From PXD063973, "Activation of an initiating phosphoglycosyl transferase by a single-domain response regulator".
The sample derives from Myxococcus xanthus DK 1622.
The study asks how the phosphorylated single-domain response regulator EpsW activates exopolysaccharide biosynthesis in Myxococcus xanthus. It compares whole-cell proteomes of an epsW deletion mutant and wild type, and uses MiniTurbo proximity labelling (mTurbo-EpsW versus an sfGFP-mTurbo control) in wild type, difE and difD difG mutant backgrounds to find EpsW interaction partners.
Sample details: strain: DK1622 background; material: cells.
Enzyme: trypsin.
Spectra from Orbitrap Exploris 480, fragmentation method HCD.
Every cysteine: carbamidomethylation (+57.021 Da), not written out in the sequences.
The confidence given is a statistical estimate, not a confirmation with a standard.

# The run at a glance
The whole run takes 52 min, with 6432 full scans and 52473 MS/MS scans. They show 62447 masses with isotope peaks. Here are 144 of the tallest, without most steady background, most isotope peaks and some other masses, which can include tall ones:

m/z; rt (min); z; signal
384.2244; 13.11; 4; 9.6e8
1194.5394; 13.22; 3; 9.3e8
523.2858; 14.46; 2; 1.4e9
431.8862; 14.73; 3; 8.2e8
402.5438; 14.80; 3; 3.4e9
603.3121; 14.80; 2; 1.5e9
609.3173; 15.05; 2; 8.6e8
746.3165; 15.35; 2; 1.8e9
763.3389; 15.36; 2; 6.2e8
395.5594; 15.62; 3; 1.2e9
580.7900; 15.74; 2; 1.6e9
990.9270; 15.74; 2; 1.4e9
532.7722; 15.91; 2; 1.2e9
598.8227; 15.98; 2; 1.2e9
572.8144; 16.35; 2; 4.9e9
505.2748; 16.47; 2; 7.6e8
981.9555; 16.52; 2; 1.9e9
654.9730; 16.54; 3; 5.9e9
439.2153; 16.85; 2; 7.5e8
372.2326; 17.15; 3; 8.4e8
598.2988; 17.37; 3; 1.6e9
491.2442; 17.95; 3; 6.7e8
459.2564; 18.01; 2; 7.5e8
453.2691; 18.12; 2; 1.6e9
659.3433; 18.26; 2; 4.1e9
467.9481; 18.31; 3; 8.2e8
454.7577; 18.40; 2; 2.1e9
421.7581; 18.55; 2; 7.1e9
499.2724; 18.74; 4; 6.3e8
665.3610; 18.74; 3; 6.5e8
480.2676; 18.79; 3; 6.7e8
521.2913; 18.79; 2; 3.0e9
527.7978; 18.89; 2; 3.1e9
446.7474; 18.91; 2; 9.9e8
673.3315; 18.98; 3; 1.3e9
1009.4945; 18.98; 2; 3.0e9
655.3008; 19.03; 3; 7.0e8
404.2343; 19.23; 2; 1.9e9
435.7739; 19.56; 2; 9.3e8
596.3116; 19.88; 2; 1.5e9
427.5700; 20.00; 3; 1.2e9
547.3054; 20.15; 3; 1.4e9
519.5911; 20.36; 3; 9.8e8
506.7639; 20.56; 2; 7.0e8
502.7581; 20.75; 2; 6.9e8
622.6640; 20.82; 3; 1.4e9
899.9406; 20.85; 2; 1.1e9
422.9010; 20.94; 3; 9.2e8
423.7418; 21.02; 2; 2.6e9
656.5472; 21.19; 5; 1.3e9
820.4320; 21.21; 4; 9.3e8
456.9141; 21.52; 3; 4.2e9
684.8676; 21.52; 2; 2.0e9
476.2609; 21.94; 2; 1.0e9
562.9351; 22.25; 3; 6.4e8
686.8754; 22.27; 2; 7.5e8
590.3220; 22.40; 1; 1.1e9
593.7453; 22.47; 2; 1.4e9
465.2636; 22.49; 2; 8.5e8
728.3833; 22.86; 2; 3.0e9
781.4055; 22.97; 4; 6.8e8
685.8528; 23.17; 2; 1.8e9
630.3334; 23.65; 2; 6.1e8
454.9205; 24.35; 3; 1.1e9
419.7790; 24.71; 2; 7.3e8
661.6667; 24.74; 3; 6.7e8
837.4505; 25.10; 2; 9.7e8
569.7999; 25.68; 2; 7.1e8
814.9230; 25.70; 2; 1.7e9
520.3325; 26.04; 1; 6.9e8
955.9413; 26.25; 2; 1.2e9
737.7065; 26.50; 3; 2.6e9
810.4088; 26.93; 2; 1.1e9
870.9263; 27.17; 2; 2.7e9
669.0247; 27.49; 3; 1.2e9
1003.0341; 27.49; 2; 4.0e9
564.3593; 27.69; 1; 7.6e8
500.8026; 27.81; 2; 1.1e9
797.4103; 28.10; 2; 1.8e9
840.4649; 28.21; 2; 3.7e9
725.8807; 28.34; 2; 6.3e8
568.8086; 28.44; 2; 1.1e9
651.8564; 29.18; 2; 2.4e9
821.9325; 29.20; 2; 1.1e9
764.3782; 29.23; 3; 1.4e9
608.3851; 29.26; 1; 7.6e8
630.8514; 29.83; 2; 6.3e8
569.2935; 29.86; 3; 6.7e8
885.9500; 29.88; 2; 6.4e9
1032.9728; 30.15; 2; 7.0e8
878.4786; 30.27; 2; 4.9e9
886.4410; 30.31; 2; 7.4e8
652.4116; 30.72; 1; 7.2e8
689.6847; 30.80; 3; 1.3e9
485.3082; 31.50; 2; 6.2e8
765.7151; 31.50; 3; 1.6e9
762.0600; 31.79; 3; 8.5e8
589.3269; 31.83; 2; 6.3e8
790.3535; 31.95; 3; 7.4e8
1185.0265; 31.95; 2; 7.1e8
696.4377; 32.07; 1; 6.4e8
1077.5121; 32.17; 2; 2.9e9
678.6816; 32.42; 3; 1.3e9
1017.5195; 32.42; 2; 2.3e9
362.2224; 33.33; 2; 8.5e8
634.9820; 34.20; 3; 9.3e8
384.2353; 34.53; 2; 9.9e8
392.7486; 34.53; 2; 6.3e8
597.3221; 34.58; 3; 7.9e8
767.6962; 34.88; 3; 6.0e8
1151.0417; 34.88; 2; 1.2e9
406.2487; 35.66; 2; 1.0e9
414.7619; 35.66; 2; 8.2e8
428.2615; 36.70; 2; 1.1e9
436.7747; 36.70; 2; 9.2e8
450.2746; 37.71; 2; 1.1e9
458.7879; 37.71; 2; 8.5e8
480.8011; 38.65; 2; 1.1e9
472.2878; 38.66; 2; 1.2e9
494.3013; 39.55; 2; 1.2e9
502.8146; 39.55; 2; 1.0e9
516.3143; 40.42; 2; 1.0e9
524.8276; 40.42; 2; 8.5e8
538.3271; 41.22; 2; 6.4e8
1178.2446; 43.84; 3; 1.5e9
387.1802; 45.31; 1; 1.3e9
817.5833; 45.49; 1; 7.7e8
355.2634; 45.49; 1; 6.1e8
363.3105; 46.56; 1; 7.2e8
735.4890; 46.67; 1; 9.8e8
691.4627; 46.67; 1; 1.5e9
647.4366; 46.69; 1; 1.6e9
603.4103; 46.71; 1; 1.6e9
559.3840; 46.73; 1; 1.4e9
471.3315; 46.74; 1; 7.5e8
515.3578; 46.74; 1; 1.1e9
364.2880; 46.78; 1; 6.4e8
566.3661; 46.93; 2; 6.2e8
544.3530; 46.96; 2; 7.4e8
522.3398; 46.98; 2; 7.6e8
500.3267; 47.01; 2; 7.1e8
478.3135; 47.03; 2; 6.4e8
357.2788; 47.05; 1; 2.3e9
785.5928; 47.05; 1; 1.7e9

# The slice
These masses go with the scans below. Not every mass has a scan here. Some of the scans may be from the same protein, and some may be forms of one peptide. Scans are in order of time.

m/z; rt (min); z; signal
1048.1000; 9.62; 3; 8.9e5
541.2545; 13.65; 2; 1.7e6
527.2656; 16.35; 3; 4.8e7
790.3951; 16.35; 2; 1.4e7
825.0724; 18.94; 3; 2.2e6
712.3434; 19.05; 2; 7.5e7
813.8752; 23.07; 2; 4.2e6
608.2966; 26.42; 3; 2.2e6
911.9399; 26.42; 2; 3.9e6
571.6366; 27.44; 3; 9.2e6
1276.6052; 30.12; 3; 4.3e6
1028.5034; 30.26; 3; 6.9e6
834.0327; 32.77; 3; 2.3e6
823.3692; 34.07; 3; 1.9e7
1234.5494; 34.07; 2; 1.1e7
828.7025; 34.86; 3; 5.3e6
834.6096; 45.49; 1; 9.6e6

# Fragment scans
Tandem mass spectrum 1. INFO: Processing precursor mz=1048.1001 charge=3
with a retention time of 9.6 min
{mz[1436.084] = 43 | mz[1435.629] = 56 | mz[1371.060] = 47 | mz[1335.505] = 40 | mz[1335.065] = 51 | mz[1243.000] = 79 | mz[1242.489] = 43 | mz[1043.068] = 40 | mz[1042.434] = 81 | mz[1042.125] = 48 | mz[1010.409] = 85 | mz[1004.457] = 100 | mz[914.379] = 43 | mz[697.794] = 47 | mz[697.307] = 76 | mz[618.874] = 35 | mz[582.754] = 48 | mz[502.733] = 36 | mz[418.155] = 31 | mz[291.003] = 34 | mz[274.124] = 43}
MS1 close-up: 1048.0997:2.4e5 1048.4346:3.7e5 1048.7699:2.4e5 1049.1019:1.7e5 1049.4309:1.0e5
Peak assignments:
- 1004.46: y(10)
- 502.73: y(10)^2
- 582.75: y(11)^2
- 697.31: y(13)^2
- 1242.49: y(22)^2
- 1335.07: y(24)^2
- 1010.41: y(27)^3
- 274.12: b(2)
- 1042.13: precursor-18^3
- 1042.43: precursor-17^3
- 1243.00: y(22)^2 13C
Shortlist:
1) ICEAGKCAEAQCQQDTQCPGGGKCESGR, probability 60%

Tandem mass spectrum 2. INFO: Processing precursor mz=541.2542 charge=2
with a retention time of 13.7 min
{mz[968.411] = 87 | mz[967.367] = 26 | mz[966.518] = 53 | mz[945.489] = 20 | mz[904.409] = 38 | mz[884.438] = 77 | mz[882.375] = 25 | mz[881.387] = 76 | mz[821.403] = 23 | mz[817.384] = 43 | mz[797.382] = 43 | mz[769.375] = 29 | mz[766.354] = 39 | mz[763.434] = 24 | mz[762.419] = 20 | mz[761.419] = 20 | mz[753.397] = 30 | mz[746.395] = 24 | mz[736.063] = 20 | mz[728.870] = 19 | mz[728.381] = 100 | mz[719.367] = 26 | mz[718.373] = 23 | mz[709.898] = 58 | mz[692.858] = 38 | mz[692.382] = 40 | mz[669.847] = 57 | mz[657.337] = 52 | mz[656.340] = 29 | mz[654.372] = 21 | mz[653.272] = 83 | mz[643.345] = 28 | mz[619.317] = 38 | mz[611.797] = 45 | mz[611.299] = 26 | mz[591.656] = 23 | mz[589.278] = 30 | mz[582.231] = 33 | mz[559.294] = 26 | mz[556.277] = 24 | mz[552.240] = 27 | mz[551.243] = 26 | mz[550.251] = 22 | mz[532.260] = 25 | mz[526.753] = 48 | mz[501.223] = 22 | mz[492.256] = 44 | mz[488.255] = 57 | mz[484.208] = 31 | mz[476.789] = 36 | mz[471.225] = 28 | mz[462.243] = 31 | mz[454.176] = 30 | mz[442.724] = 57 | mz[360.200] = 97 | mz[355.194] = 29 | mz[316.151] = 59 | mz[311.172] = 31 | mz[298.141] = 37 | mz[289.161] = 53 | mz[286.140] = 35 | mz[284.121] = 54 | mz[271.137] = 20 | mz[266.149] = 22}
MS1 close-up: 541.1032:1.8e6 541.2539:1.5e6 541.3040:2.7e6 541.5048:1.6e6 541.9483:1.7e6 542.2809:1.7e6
Peak assignments:
- 454.18: y(3)
- 582.23: y(4)
- 653.27: y(5)
- 766.35: y(6)
- 881.39: y(7)
- 968.41: y(8)
- 316.15: b(3)
- 817.38: y(7)-64
- 904.41: y(8)-64
- 298.14: b(3)-18
- 611.30: b(6)-17
Shortlist:
1) LSDLAQCM(ox)K, probability 99%

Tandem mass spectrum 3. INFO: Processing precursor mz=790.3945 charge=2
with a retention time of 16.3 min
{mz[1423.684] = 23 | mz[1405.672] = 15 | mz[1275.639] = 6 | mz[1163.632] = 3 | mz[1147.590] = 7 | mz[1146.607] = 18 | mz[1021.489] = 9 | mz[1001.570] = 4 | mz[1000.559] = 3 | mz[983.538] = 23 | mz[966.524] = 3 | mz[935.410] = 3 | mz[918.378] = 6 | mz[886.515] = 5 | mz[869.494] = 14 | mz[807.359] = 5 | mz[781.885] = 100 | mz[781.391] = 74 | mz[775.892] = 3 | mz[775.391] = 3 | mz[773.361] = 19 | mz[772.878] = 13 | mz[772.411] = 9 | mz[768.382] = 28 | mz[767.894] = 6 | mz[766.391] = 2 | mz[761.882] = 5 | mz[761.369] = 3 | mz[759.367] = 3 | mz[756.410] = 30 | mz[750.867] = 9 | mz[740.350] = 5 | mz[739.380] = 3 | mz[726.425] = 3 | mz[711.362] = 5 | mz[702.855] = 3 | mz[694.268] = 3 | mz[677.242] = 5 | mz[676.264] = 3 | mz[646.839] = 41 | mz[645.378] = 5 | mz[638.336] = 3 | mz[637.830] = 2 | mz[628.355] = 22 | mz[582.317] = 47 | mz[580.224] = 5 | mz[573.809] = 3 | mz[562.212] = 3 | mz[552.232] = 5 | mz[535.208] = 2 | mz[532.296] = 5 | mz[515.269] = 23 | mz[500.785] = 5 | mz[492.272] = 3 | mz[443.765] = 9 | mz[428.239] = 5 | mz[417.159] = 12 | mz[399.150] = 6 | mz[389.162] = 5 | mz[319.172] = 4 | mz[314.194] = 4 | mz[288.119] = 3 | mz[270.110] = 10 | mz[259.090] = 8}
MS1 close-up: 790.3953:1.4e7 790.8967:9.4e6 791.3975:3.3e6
Peak assignments:
- 532.30: y(4)
- 645.38: y(5)
- 886.52: y(7)
- 443.77: y(7)^2
- 1000.56: y(8)
- 500.79: y(8)^2
- 1163.63: y(9)
- 582.32: y(9)^2
- 646.84: y(10)^2
- 711.36: y(11)^2
- 761.88: y(12)^2
- 288.12: b(3)
- 417.16: b(4)
- 580.22: b(5)
- 694.27: b(6)
- 807.36: b(7)
- 935.41: b(8)
- 1405.67: b(12)
- 314.19: y(2)-17
- 428.24: y(3)-17
- 515.27: y(4)-17
- 628.36: y(5)-17
- 756.41: y(6)-17
- 869.49: y(7)-17
- 983.54: y(8)-17
- 492.27: y(8)-17^2
- 1146.61: y(9)-17
- 573.81: y(9)-17^2
- 1275.64: y(10)-17
- 637.83: y(10)-18^2
- 702.86: y(11)-17^2
- 270.11: b(3)-18
- 399.15: b(4)-18
- 562.21: b(5)-18
- 676.26: b(6)-18
- 677.24: b(6)-17
- 918.38: b(8)-17
- 552.23: a(5)
- 781.39: precursor-18^2
- 781.89: precursor-17^2
- 259.09: internal EE
- 638.34: y(10)-18^2 13C
- 1001.57: y(8) 13C
Shortlist:
1) GTEEYNLQLSNRR, probability 99%

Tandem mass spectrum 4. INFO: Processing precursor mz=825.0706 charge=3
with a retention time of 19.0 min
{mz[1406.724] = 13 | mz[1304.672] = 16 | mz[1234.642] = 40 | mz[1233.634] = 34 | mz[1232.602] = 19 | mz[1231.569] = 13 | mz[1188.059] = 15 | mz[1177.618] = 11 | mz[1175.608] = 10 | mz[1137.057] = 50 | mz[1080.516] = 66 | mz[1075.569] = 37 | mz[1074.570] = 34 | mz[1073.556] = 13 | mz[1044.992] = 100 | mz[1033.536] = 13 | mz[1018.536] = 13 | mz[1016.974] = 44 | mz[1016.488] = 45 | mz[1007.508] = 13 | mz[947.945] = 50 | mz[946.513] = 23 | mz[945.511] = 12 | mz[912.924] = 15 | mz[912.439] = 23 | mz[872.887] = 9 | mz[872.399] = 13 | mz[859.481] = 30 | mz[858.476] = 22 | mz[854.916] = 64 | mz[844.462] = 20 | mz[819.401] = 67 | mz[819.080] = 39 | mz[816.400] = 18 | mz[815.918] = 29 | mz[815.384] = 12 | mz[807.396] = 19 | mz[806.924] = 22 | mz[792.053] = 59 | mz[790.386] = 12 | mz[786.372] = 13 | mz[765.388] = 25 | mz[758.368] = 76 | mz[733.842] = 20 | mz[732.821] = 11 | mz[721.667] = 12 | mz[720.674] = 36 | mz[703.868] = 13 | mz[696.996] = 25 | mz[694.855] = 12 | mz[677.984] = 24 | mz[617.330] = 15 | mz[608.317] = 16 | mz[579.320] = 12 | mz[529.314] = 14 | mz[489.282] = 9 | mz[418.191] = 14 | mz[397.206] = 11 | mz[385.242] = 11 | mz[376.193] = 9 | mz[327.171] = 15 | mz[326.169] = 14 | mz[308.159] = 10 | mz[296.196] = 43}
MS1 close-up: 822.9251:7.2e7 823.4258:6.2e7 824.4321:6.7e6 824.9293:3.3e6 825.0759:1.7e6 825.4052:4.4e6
Peak assignments:
- 376.19: y(3)
- 489.28: y(4)
- 617.33: y(5)
- 844.46: y(7)
- 1007.51: y(8)
- 790.39: y(13)^2
- 854.92: y(14)^2
- 912.44: y(15)^2
- 947.95: y(16)^2
- 1016.49: y(17)^2
- 1044.99: y(18)^2
- 1080.52: y(19)^2
- 720.67: y(19)^3
- 1137.06: y(20)^2
- 758.37: y(20)^3
- 792.05: y(21)^3
- 385.24: b(4)
- 579.32: b(6)
- 765.39: b(8)
- 733.84: b(14)^2
- 815.38: b(15)^2
- 872.40: b(16)^2
- 296.20: b(3)-18
- 819.08: precursor-18^3
- 819.40: precursor-17^3
Shortlist:
1) VTLAGHADERGTEEYNLQLSNR, probability 99%

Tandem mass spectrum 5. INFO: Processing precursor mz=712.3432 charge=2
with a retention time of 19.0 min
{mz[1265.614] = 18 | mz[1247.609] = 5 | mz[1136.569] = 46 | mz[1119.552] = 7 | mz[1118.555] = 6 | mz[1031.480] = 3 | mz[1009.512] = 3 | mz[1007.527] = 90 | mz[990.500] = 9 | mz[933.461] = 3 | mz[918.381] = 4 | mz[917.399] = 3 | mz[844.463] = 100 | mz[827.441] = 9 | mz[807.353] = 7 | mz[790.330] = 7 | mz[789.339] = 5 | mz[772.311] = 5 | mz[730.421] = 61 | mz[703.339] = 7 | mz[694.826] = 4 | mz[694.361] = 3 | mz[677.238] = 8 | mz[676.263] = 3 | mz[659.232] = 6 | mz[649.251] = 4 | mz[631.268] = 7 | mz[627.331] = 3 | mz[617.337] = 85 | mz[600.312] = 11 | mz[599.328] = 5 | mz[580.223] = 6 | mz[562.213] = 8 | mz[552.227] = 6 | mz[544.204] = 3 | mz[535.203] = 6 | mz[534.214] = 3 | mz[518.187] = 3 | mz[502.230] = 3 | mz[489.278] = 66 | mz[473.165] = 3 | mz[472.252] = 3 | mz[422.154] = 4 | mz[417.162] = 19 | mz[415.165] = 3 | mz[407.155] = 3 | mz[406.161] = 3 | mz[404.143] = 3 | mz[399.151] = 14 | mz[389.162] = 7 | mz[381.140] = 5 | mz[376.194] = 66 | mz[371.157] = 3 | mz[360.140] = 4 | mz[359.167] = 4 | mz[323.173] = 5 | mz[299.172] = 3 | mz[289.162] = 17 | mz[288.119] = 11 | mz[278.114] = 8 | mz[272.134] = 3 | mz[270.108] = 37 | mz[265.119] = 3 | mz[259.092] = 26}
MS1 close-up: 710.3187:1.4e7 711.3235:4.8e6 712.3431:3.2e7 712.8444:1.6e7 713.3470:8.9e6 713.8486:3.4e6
Compared with scan 3, this peptide measures about 156.10 Da lighter. Recurring here: scan 3's b(3), b(4), b(5) and b(7). Shifted by that mass: that scan's y(4) to 376.19 (y(3) here), y(5) to 489.28 (y(4) here), y(7) to 730.42 (y(6) here), y(8) to 844.46 (y(7) here), y(9) to 1007.53 (y(8) here).
Peak assignments:
- 289.16: y(2)
- 376.19: y(3)
- 489.28: y(4)
- 617.34: y(5)
- 730.42: y(6)
- 844.46: y(7)
- 1007.53: y(8)
- 1136.57: y(9)
- 1265.61: y(10)
- 288.12: b(3)
- 417.16: b(4)
- 580.22: b(5)
- 807.35: b(7)
- 272.13: y(2)-17
- 359.17: y(3)-17
- 472.25: y(4)-17
- 599.33: y(5)-18
- 600.31: y(5)-17
- 827.44: y(7)-17
- 990.50: y(8)-17
- 1118.56: y(9)-18
- 1119.55: y(9)-17
- 1247.61: y(10)-18
- 270.11: b(3)-18
- 399.15: b(4)-18
- 562.21: b(5)-18
- 676.26: b(6)-18
- 677.24: b(6)-17
- 789.34: b(7)-18
- 790.33: b(7)-17
- 917.40: b(8)-18
- 918.38: b(8)-17
- 552.23: a(5)
- 703.34: precursor-18^2
- 259.09: internal EE
- 278.11: internal YN
- 360.14: internal TEE
- 404.14: internal EEY-18
- 407.16: internal EYN
- 422.15: internal EEY
Shortlist:
1) GTEEYNLQLSNR, probability 99%

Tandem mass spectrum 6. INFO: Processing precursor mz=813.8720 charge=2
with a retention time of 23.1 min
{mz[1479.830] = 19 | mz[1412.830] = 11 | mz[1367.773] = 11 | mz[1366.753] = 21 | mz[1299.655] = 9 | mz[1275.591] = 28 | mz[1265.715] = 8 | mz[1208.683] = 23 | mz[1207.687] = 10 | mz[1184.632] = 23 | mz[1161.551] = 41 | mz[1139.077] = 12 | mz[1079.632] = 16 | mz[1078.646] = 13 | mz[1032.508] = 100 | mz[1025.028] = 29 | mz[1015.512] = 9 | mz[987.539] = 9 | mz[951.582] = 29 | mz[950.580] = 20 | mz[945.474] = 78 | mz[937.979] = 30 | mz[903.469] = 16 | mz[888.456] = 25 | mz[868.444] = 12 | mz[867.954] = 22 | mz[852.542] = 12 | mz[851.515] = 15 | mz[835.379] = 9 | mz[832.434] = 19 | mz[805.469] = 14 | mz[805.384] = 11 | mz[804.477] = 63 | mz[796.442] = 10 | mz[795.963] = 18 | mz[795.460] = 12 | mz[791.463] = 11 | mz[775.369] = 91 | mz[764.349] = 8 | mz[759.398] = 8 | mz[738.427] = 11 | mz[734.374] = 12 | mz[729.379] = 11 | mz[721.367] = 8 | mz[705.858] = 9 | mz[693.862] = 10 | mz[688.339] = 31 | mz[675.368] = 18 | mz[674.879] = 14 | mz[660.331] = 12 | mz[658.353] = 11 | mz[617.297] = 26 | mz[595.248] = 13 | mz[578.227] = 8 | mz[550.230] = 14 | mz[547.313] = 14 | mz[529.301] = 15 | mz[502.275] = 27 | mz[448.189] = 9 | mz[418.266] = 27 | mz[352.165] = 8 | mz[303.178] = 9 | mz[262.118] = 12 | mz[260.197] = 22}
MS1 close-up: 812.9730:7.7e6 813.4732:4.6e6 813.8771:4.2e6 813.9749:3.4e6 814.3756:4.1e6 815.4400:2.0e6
Peak assignments:
- 303.18: y(2)
- 502.28: y(4)
- 617.30: y(5)
- 688.34: y(6)
- 775.37: y(7)
- 888.46: y(8)
- 945.47: y(9)
- 1032.51: y(10)
- 1161.55: y(11)
- 1275.59: y(12)
- 352.17: b(3)
- 595.25: b(5)
- 578.23: b(5)-17
Shortlist:
1) FGFNESGLSADAQQR, probability 90%

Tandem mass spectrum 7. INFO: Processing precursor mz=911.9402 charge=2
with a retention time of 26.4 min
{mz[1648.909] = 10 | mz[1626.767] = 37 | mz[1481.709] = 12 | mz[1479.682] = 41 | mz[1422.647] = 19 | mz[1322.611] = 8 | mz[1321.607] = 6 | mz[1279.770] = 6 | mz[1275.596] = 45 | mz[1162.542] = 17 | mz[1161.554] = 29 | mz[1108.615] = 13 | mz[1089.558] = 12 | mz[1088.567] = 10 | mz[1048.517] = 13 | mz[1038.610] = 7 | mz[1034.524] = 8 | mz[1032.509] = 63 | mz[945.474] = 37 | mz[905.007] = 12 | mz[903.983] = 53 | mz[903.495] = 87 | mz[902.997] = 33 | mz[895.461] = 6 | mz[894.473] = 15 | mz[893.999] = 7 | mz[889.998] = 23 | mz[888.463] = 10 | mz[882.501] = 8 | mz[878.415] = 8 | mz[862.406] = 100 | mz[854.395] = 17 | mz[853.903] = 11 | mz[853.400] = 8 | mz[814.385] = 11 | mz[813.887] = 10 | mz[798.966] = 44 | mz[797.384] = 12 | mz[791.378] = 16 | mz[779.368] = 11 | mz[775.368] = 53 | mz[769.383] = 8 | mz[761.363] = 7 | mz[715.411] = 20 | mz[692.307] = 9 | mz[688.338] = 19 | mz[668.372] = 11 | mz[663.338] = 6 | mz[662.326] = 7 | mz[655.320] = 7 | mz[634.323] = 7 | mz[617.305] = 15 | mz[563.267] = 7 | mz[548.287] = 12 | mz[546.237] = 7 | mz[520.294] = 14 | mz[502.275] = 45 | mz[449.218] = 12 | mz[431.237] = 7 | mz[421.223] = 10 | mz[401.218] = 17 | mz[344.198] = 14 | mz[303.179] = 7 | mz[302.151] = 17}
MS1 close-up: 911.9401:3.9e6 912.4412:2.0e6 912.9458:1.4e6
Against scan 6, this peptide measures about 196.14 Da heavier. Recurring here: that scan's y(5), y(6), y(7), y(8), y(9), y(10), y(11) and y(12). Shifted by that mass: scan 6's b(5) to 791.38 (b(7) here).
Peak assignments:
- 303.18: y(2)
- 431.24: y(3)
- 502.28: y(4)
- 617.31: y(5)
- 688.34: y(6)
- 775.37: y(7)
- 888.46: y(8)
- 945.47: y(9)
- 1032.51: y(10)
- 1161.55: y(11)
- 1275.60: y(12)
- 1422.65: y(13)
- 1479.68: y(14)
- 1626.77: y(15)
- 813.89: y(15)^2
- 862.41: y(16)^2
- 344.20: b(3)
- 401.22: b(4)
- 548.29: b(5)
- 662.33: b(6)
- 791.38: b(7)
- 878.42: b(8)
- 1048.52: b(10)
- 1321.61: b(13)
- 853.40: y(16)-18^2
- 853.90: y(16)-17^2
- 520.29: a(5)
- 302.15: internal PFG
- 449.22: internal PFGF
- 692.31: internal PFGFNE
- 814.39: y(15)^2 13C
- 1322.61: b(13) 13C
Shortlist:
1) VPFGFNESGLSADAQQR, probability 99%

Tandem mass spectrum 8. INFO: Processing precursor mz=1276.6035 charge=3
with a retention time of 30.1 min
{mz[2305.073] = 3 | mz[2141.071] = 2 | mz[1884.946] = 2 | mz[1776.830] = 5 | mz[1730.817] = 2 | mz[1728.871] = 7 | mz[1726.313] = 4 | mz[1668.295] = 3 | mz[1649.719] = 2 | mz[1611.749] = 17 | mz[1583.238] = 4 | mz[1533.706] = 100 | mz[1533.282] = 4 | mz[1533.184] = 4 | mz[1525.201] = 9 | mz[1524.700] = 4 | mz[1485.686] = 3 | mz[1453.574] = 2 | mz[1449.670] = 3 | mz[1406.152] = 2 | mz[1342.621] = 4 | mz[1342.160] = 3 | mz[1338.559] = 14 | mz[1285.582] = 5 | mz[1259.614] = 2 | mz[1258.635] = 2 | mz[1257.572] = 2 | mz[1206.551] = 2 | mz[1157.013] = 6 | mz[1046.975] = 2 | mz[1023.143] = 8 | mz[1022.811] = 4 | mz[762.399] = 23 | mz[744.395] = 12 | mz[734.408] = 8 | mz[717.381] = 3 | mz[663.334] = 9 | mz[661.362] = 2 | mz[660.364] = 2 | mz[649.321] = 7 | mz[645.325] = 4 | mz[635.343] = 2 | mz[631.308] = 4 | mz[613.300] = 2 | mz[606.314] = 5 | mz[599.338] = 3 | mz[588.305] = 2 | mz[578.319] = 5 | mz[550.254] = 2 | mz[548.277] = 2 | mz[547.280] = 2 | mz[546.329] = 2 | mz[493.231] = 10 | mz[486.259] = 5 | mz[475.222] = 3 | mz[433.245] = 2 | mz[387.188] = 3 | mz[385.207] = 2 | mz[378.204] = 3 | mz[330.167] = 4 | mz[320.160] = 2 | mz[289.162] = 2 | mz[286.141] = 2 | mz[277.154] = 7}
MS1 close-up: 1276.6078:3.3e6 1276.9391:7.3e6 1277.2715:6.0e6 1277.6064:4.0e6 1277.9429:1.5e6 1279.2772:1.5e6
Peak assignments:
- 289.16: y(2)
- 1338.56: y(12)
- 1453.57: y(13)
- 1649.72: y(15)
- 1046.98: y(19)^2
- 1157.01: y(21)^2
- 1206.55: y(22)^2
- 1285.58: y(24)^2
- 1406.15: y(26)^2
- 1449.67: y(27)^2
- 1583.24: y(30)^2
- 1611.75: y(31)^2
- 1668.30: y(32)^2
- 277.15: b(2)
- 378.20: b(3)
- 493.23: b(4)
- 606.31: b(5)
- 663.33: b(6)
- 762.40: b(7)
- 1533.71: b(30)^2
- 475.22: b(4)-18
- 588.31: b(5)-18
- 645.33: b(6)-18
- 744.40: b(7)-18
- 1524.70: b(30)-18^2
- 1525.20: b(30)-17^2
- 578.32: a(5)
- 635.34: a(6)
- 734.41: a(7)
- 286.14: internal DLG
- 320.16: internal VGY
- 330.17: internal LTD
- 385.21: internal DLGV
- 387.19: internal TDLG
Shortlist:
1) YLTDLGVPASQLGTVGYGETRPVN(deam)SASSEDAWSENR, probability 90%

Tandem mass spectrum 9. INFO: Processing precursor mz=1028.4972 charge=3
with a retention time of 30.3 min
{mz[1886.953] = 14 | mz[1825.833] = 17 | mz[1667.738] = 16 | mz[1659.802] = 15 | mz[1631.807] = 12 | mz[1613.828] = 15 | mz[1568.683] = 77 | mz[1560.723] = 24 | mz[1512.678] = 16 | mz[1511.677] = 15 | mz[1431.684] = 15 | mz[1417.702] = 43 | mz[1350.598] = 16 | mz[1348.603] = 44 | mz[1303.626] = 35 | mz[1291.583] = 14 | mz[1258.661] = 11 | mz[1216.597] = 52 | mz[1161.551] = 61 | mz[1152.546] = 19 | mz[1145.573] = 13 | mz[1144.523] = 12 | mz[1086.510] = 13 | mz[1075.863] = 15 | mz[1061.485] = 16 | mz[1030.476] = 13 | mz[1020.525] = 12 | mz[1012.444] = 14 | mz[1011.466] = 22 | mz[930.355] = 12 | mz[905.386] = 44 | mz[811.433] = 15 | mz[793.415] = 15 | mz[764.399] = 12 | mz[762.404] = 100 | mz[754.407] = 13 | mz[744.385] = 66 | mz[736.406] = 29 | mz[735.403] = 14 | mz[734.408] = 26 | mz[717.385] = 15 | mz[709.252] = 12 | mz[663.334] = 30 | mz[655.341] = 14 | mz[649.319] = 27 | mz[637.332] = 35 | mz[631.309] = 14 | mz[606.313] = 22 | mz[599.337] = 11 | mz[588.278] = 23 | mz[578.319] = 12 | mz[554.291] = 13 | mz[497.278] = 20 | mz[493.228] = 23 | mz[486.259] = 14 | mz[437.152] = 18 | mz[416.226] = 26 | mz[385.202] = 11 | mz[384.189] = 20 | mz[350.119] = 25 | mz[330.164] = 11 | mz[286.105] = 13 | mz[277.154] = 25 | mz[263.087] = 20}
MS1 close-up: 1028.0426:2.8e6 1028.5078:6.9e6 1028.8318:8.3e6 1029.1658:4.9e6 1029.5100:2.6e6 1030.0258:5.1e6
Against scan 8, the neutral mass is about 744.32 Da lighter. The peaks in common include that scan's b(2), b(4), b(5), b(6) and b(7). Moved by the same mass: scan 8's y(13) to 709.25 (y(7) here), y(15) to 905.39 (y(9) here).
Peak assignments:
- 263.09: y(2)
- 350.12: y(3)
- 437.15: y(4)
- 709.25: y(7)
- 905.39: y(9)
- 1061.49: y(10)
- 1291.58: y(12)
- 1348.60: y(13)
- 1511.68: y(14)
- 1568.68: y(15)
- 1667.74: y(16)
- 1825.83: y(18)
- 1161.55: y(23)^2
- 277.15: b(2)
- 493.23: b(4)
- 606.31: b(5)
- 663.33: b(6)
- 762.40: b(7)
- 1145.57: b(11)
- 1258.66: b(12)
- 1144.52: y(11)-18
- 1152.55: y(23)-18^2
- 744.39: b(7)-18
- 578.32: a(5)
- 734.41: a(7)
- 330.16: internal LTD
- 384.19: internal PASQ
- 554.29: internal PASQLG
- 1512.68: y(14) 13C
Shortlist:
1) YLTDLGVPASQLGTVGYGETRPVNSASSED, probability 99%

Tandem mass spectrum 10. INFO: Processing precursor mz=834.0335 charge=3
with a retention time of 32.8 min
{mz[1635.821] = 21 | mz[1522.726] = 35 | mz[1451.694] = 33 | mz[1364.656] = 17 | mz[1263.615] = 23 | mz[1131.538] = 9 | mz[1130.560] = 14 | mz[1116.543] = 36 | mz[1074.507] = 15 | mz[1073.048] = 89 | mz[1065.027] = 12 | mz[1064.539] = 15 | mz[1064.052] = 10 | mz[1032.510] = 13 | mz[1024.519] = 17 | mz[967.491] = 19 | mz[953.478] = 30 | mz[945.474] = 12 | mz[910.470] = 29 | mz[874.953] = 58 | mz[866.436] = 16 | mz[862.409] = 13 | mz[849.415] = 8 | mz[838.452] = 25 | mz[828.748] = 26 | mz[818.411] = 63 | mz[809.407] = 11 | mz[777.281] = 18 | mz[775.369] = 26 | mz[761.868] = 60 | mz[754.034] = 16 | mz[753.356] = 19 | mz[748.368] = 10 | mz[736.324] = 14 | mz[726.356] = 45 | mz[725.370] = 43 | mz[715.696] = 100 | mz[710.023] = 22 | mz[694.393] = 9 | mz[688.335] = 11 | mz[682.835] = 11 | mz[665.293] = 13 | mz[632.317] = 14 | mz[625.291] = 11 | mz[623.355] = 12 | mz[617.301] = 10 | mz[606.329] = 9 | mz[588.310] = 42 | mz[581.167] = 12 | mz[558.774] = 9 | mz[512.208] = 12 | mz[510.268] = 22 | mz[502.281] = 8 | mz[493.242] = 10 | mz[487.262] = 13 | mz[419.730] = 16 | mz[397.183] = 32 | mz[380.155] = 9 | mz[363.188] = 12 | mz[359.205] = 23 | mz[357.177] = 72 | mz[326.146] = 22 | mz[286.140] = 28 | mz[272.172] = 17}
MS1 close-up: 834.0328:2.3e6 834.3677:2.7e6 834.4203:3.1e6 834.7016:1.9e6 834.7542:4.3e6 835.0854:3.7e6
Peak assignments:
- 502.28: y(4)
- 617.30: y(5)
- 688.34: y(6)
- 775.37: y(7)
- 945.47: y(9)
- 1032.51: y(10)
- 862.41: y(16)^2
- 581.17: b(4)
- 777.28: b(6)
Shortlist:
1) CDW(diox)SPVPFGFNESGLSADAQQR, probability 40%

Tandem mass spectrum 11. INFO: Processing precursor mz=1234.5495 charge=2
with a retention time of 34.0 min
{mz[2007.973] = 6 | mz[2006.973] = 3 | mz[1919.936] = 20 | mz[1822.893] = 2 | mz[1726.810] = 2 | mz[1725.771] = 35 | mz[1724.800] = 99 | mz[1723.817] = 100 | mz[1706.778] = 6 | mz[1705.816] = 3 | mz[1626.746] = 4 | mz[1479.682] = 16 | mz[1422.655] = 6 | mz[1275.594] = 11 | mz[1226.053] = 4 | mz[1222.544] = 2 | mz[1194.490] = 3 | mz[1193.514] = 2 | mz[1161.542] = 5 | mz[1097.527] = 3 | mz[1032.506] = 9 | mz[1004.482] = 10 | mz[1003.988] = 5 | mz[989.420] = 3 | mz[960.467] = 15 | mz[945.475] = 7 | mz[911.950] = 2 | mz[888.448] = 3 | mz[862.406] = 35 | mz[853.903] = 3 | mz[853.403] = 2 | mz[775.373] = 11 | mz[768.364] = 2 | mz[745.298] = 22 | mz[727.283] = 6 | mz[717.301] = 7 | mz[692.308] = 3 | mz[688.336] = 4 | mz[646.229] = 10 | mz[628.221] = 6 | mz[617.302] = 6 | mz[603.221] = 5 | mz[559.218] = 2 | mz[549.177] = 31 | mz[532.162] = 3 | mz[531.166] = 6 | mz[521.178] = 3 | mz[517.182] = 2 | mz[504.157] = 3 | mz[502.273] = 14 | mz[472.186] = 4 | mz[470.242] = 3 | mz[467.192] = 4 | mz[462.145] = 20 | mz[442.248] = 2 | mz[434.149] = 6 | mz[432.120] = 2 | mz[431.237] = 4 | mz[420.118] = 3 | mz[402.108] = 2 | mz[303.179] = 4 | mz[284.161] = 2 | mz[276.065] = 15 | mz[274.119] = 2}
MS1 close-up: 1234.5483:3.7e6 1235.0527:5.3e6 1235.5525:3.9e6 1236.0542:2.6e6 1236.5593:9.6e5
Relative to scan 7, this peptide measures about 645.22 Da heavier. The peaks in common include scan 7's y(9), y(10), y(11), y(12), y(13), y(14), y(15) and y(16)^2. Shifted by that mass: that scan's b(3) to 989.42 (b(8) here), b(5) to 1193.51 (b(10) here).
Peak assignments:
- 303.18: y(2)
- 431.24: y(3)
- 502.27: y(4)
- 617.30: y(5)
- 688.34: y(6)
- 775.37: y(7)
- 888.45: y(8)
- 945.48: y(9)
- 1032.51: y(10)
- 1161.54: y(11)
- 1275.59: y(12)
- 1422.66: y(13)
- 1479.68: y(14)
- 1626.75: y(15)
- 1723.82: y(16)
- 862.41: y(16)^2
- 1822.89: y(17)
- 911.95: y(17)^2
- 1919.94: y(18)
- 960.47: y(18)^2
- 2006.97: y(19)
- 1003.99: y(19)^2
- 276.07: b(2)
- 462.15: b(3)
- 549.18: b(4)
- 646.23: b(5)
- 745.30: b(6)
- 989.42: b(8)
- 1193.51: b(10)
- 1705.82: y(16)-18
- 1706.78: y(16)-17
- 853.40: y(16)-18^2
- 853.90: y(16)-17^2
- 531.17: b(4)-18
- 628.22: b(5)-18
- 727.28: b(6)-18
- 434.15: a(3)
- 521.18: a(4)
- 717.30: a(6)
- 1226.05: precursor-17^2
- 274.12: internal WS
- 284.16: internal SPV
- 470.24: internal WSPV
- 692.31: internal PFGFNE
- 1004.48: y(19)^2 13C
- 2007.97: y(19) 13C
Shortlist:
1) CDWSPVPFGFNESGLSADAQQR, probability 99%

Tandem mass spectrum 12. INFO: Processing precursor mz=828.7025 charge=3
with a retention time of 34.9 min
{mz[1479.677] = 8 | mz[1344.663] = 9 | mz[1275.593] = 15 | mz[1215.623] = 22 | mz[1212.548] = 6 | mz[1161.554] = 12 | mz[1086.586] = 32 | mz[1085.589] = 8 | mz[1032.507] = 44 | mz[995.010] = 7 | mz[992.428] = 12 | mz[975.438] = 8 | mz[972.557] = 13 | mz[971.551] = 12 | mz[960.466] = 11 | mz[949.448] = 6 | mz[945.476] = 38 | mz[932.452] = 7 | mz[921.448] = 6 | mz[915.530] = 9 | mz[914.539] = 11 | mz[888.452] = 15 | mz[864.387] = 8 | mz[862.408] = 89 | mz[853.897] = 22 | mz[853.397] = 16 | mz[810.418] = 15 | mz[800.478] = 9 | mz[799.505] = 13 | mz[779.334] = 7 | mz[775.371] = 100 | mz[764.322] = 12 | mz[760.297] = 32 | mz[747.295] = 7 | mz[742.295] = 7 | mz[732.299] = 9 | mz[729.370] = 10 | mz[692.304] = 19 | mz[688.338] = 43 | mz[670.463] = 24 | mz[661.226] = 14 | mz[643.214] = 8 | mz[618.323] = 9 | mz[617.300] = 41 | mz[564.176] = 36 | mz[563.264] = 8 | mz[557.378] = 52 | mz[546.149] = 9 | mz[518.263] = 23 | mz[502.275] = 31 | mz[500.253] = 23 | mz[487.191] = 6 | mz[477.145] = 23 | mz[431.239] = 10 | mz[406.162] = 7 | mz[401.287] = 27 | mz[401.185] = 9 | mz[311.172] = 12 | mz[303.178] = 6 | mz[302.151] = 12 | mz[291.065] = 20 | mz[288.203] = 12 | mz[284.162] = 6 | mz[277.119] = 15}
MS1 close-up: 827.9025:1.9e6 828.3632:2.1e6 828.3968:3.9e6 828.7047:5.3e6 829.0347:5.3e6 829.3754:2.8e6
Against scan 11, the neutral mass is about 16.00 Da heavier. Shared peaks include that scan's y(8), y(9), y(10), y(11), y(12), y(14), y(16)^2 and y(18)^2.
Peak assignments:
- 303.18: y(2)
- 431.24: y(3)
- 502.28: y(4)
- 617.30: y(5)
- 688.34: y(6)
- 775.37: y(7)
- 888.45: y(8)
- 945.48: y(9)
- 1032.51: y(10)
- 1161.55: y(11)
- 1275.59: y(12)
- 1479.68: y(14)
- 862.41: y(16)^2
- 960.47: y(18)^2
- 853.40: y(16)-18^2
- 853.90: y(16)-17^2
- 284.16: internal SPV
- 302.15: internal PFG
- 563.26: internal PFGFN
- 692.30: internal PFGFNE
Shortlist:
1) CDW(ox)SPVPFGFNESGLSADAQQR, probability 70%

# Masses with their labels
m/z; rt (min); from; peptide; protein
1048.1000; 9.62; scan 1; ICEAGKCAEAQCQQDTQCPGGGKCESGR (uncertain); OmpA family protein (Q1D218), if the peptide is right
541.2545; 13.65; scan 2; LSDLAQCM(ox)K; OmpA family protein (Q1D218)
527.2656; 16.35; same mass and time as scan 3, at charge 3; GTEEYNLQLSNRR; OmpA family protein (Q1D218)
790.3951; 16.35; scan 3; GTEEYNLQLSNRR; OmpA family protein (Q1D218)
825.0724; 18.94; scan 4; VTLAGHADERGTEEYNLQLSNR; OmpA family protein (Q1D218)
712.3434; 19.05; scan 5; GTEEYNLQLSNR; OmpA family protein (Q1D218)
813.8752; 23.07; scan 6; FGFNESGLSADAQQR; OmpA family protein (Q1D218)
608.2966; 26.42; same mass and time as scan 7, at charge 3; VPFGFNESGLSADAQQR; OmpA family protein (Q1D218)
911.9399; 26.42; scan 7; VPFGFNESGLSADAQQR; OmpA family protein (Q1D218)
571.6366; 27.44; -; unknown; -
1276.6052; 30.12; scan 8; YLTDLGVPASQLGTVGYGETRPVN(deam)SASSEDAWSENR; OmpA family protein (Q1D218)
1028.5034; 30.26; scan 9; YLTDLGVPASQLGTVGYGETRPVNSASSED; OmpA family protein (Q1D218)
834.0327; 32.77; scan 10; CDW(diox)SPVPFGFNESGLSADAQQR (only a guess); OmpA family protein (Q1D218), if the peptide is right
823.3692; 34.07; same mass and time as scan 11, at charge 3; CDWSPVPFGFNESGLSADAQQR; OmpA family protein (Q1D218)
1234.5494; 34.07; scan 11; CDWSPVPFGFNESGLSADAQQR; OmpA family protein (Q1D218)
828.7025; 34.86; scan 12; CDW(ox)SPVPFGFNESGLSADAQQR (uncertain); OmpA family protein (Q1D218), if the peptide is right
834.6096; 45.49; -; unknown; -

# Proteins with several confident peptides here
- Scans 2, 3, 4, 5, 6, 7, 8, 9 and 11: 9 peptides of OmpA family protein (MXAN_5152, Q1D218). These scans cover residues 143-173, 179-201 and 208-243 of its 249 residues. Scans 1, 10 and 12 may belong here too.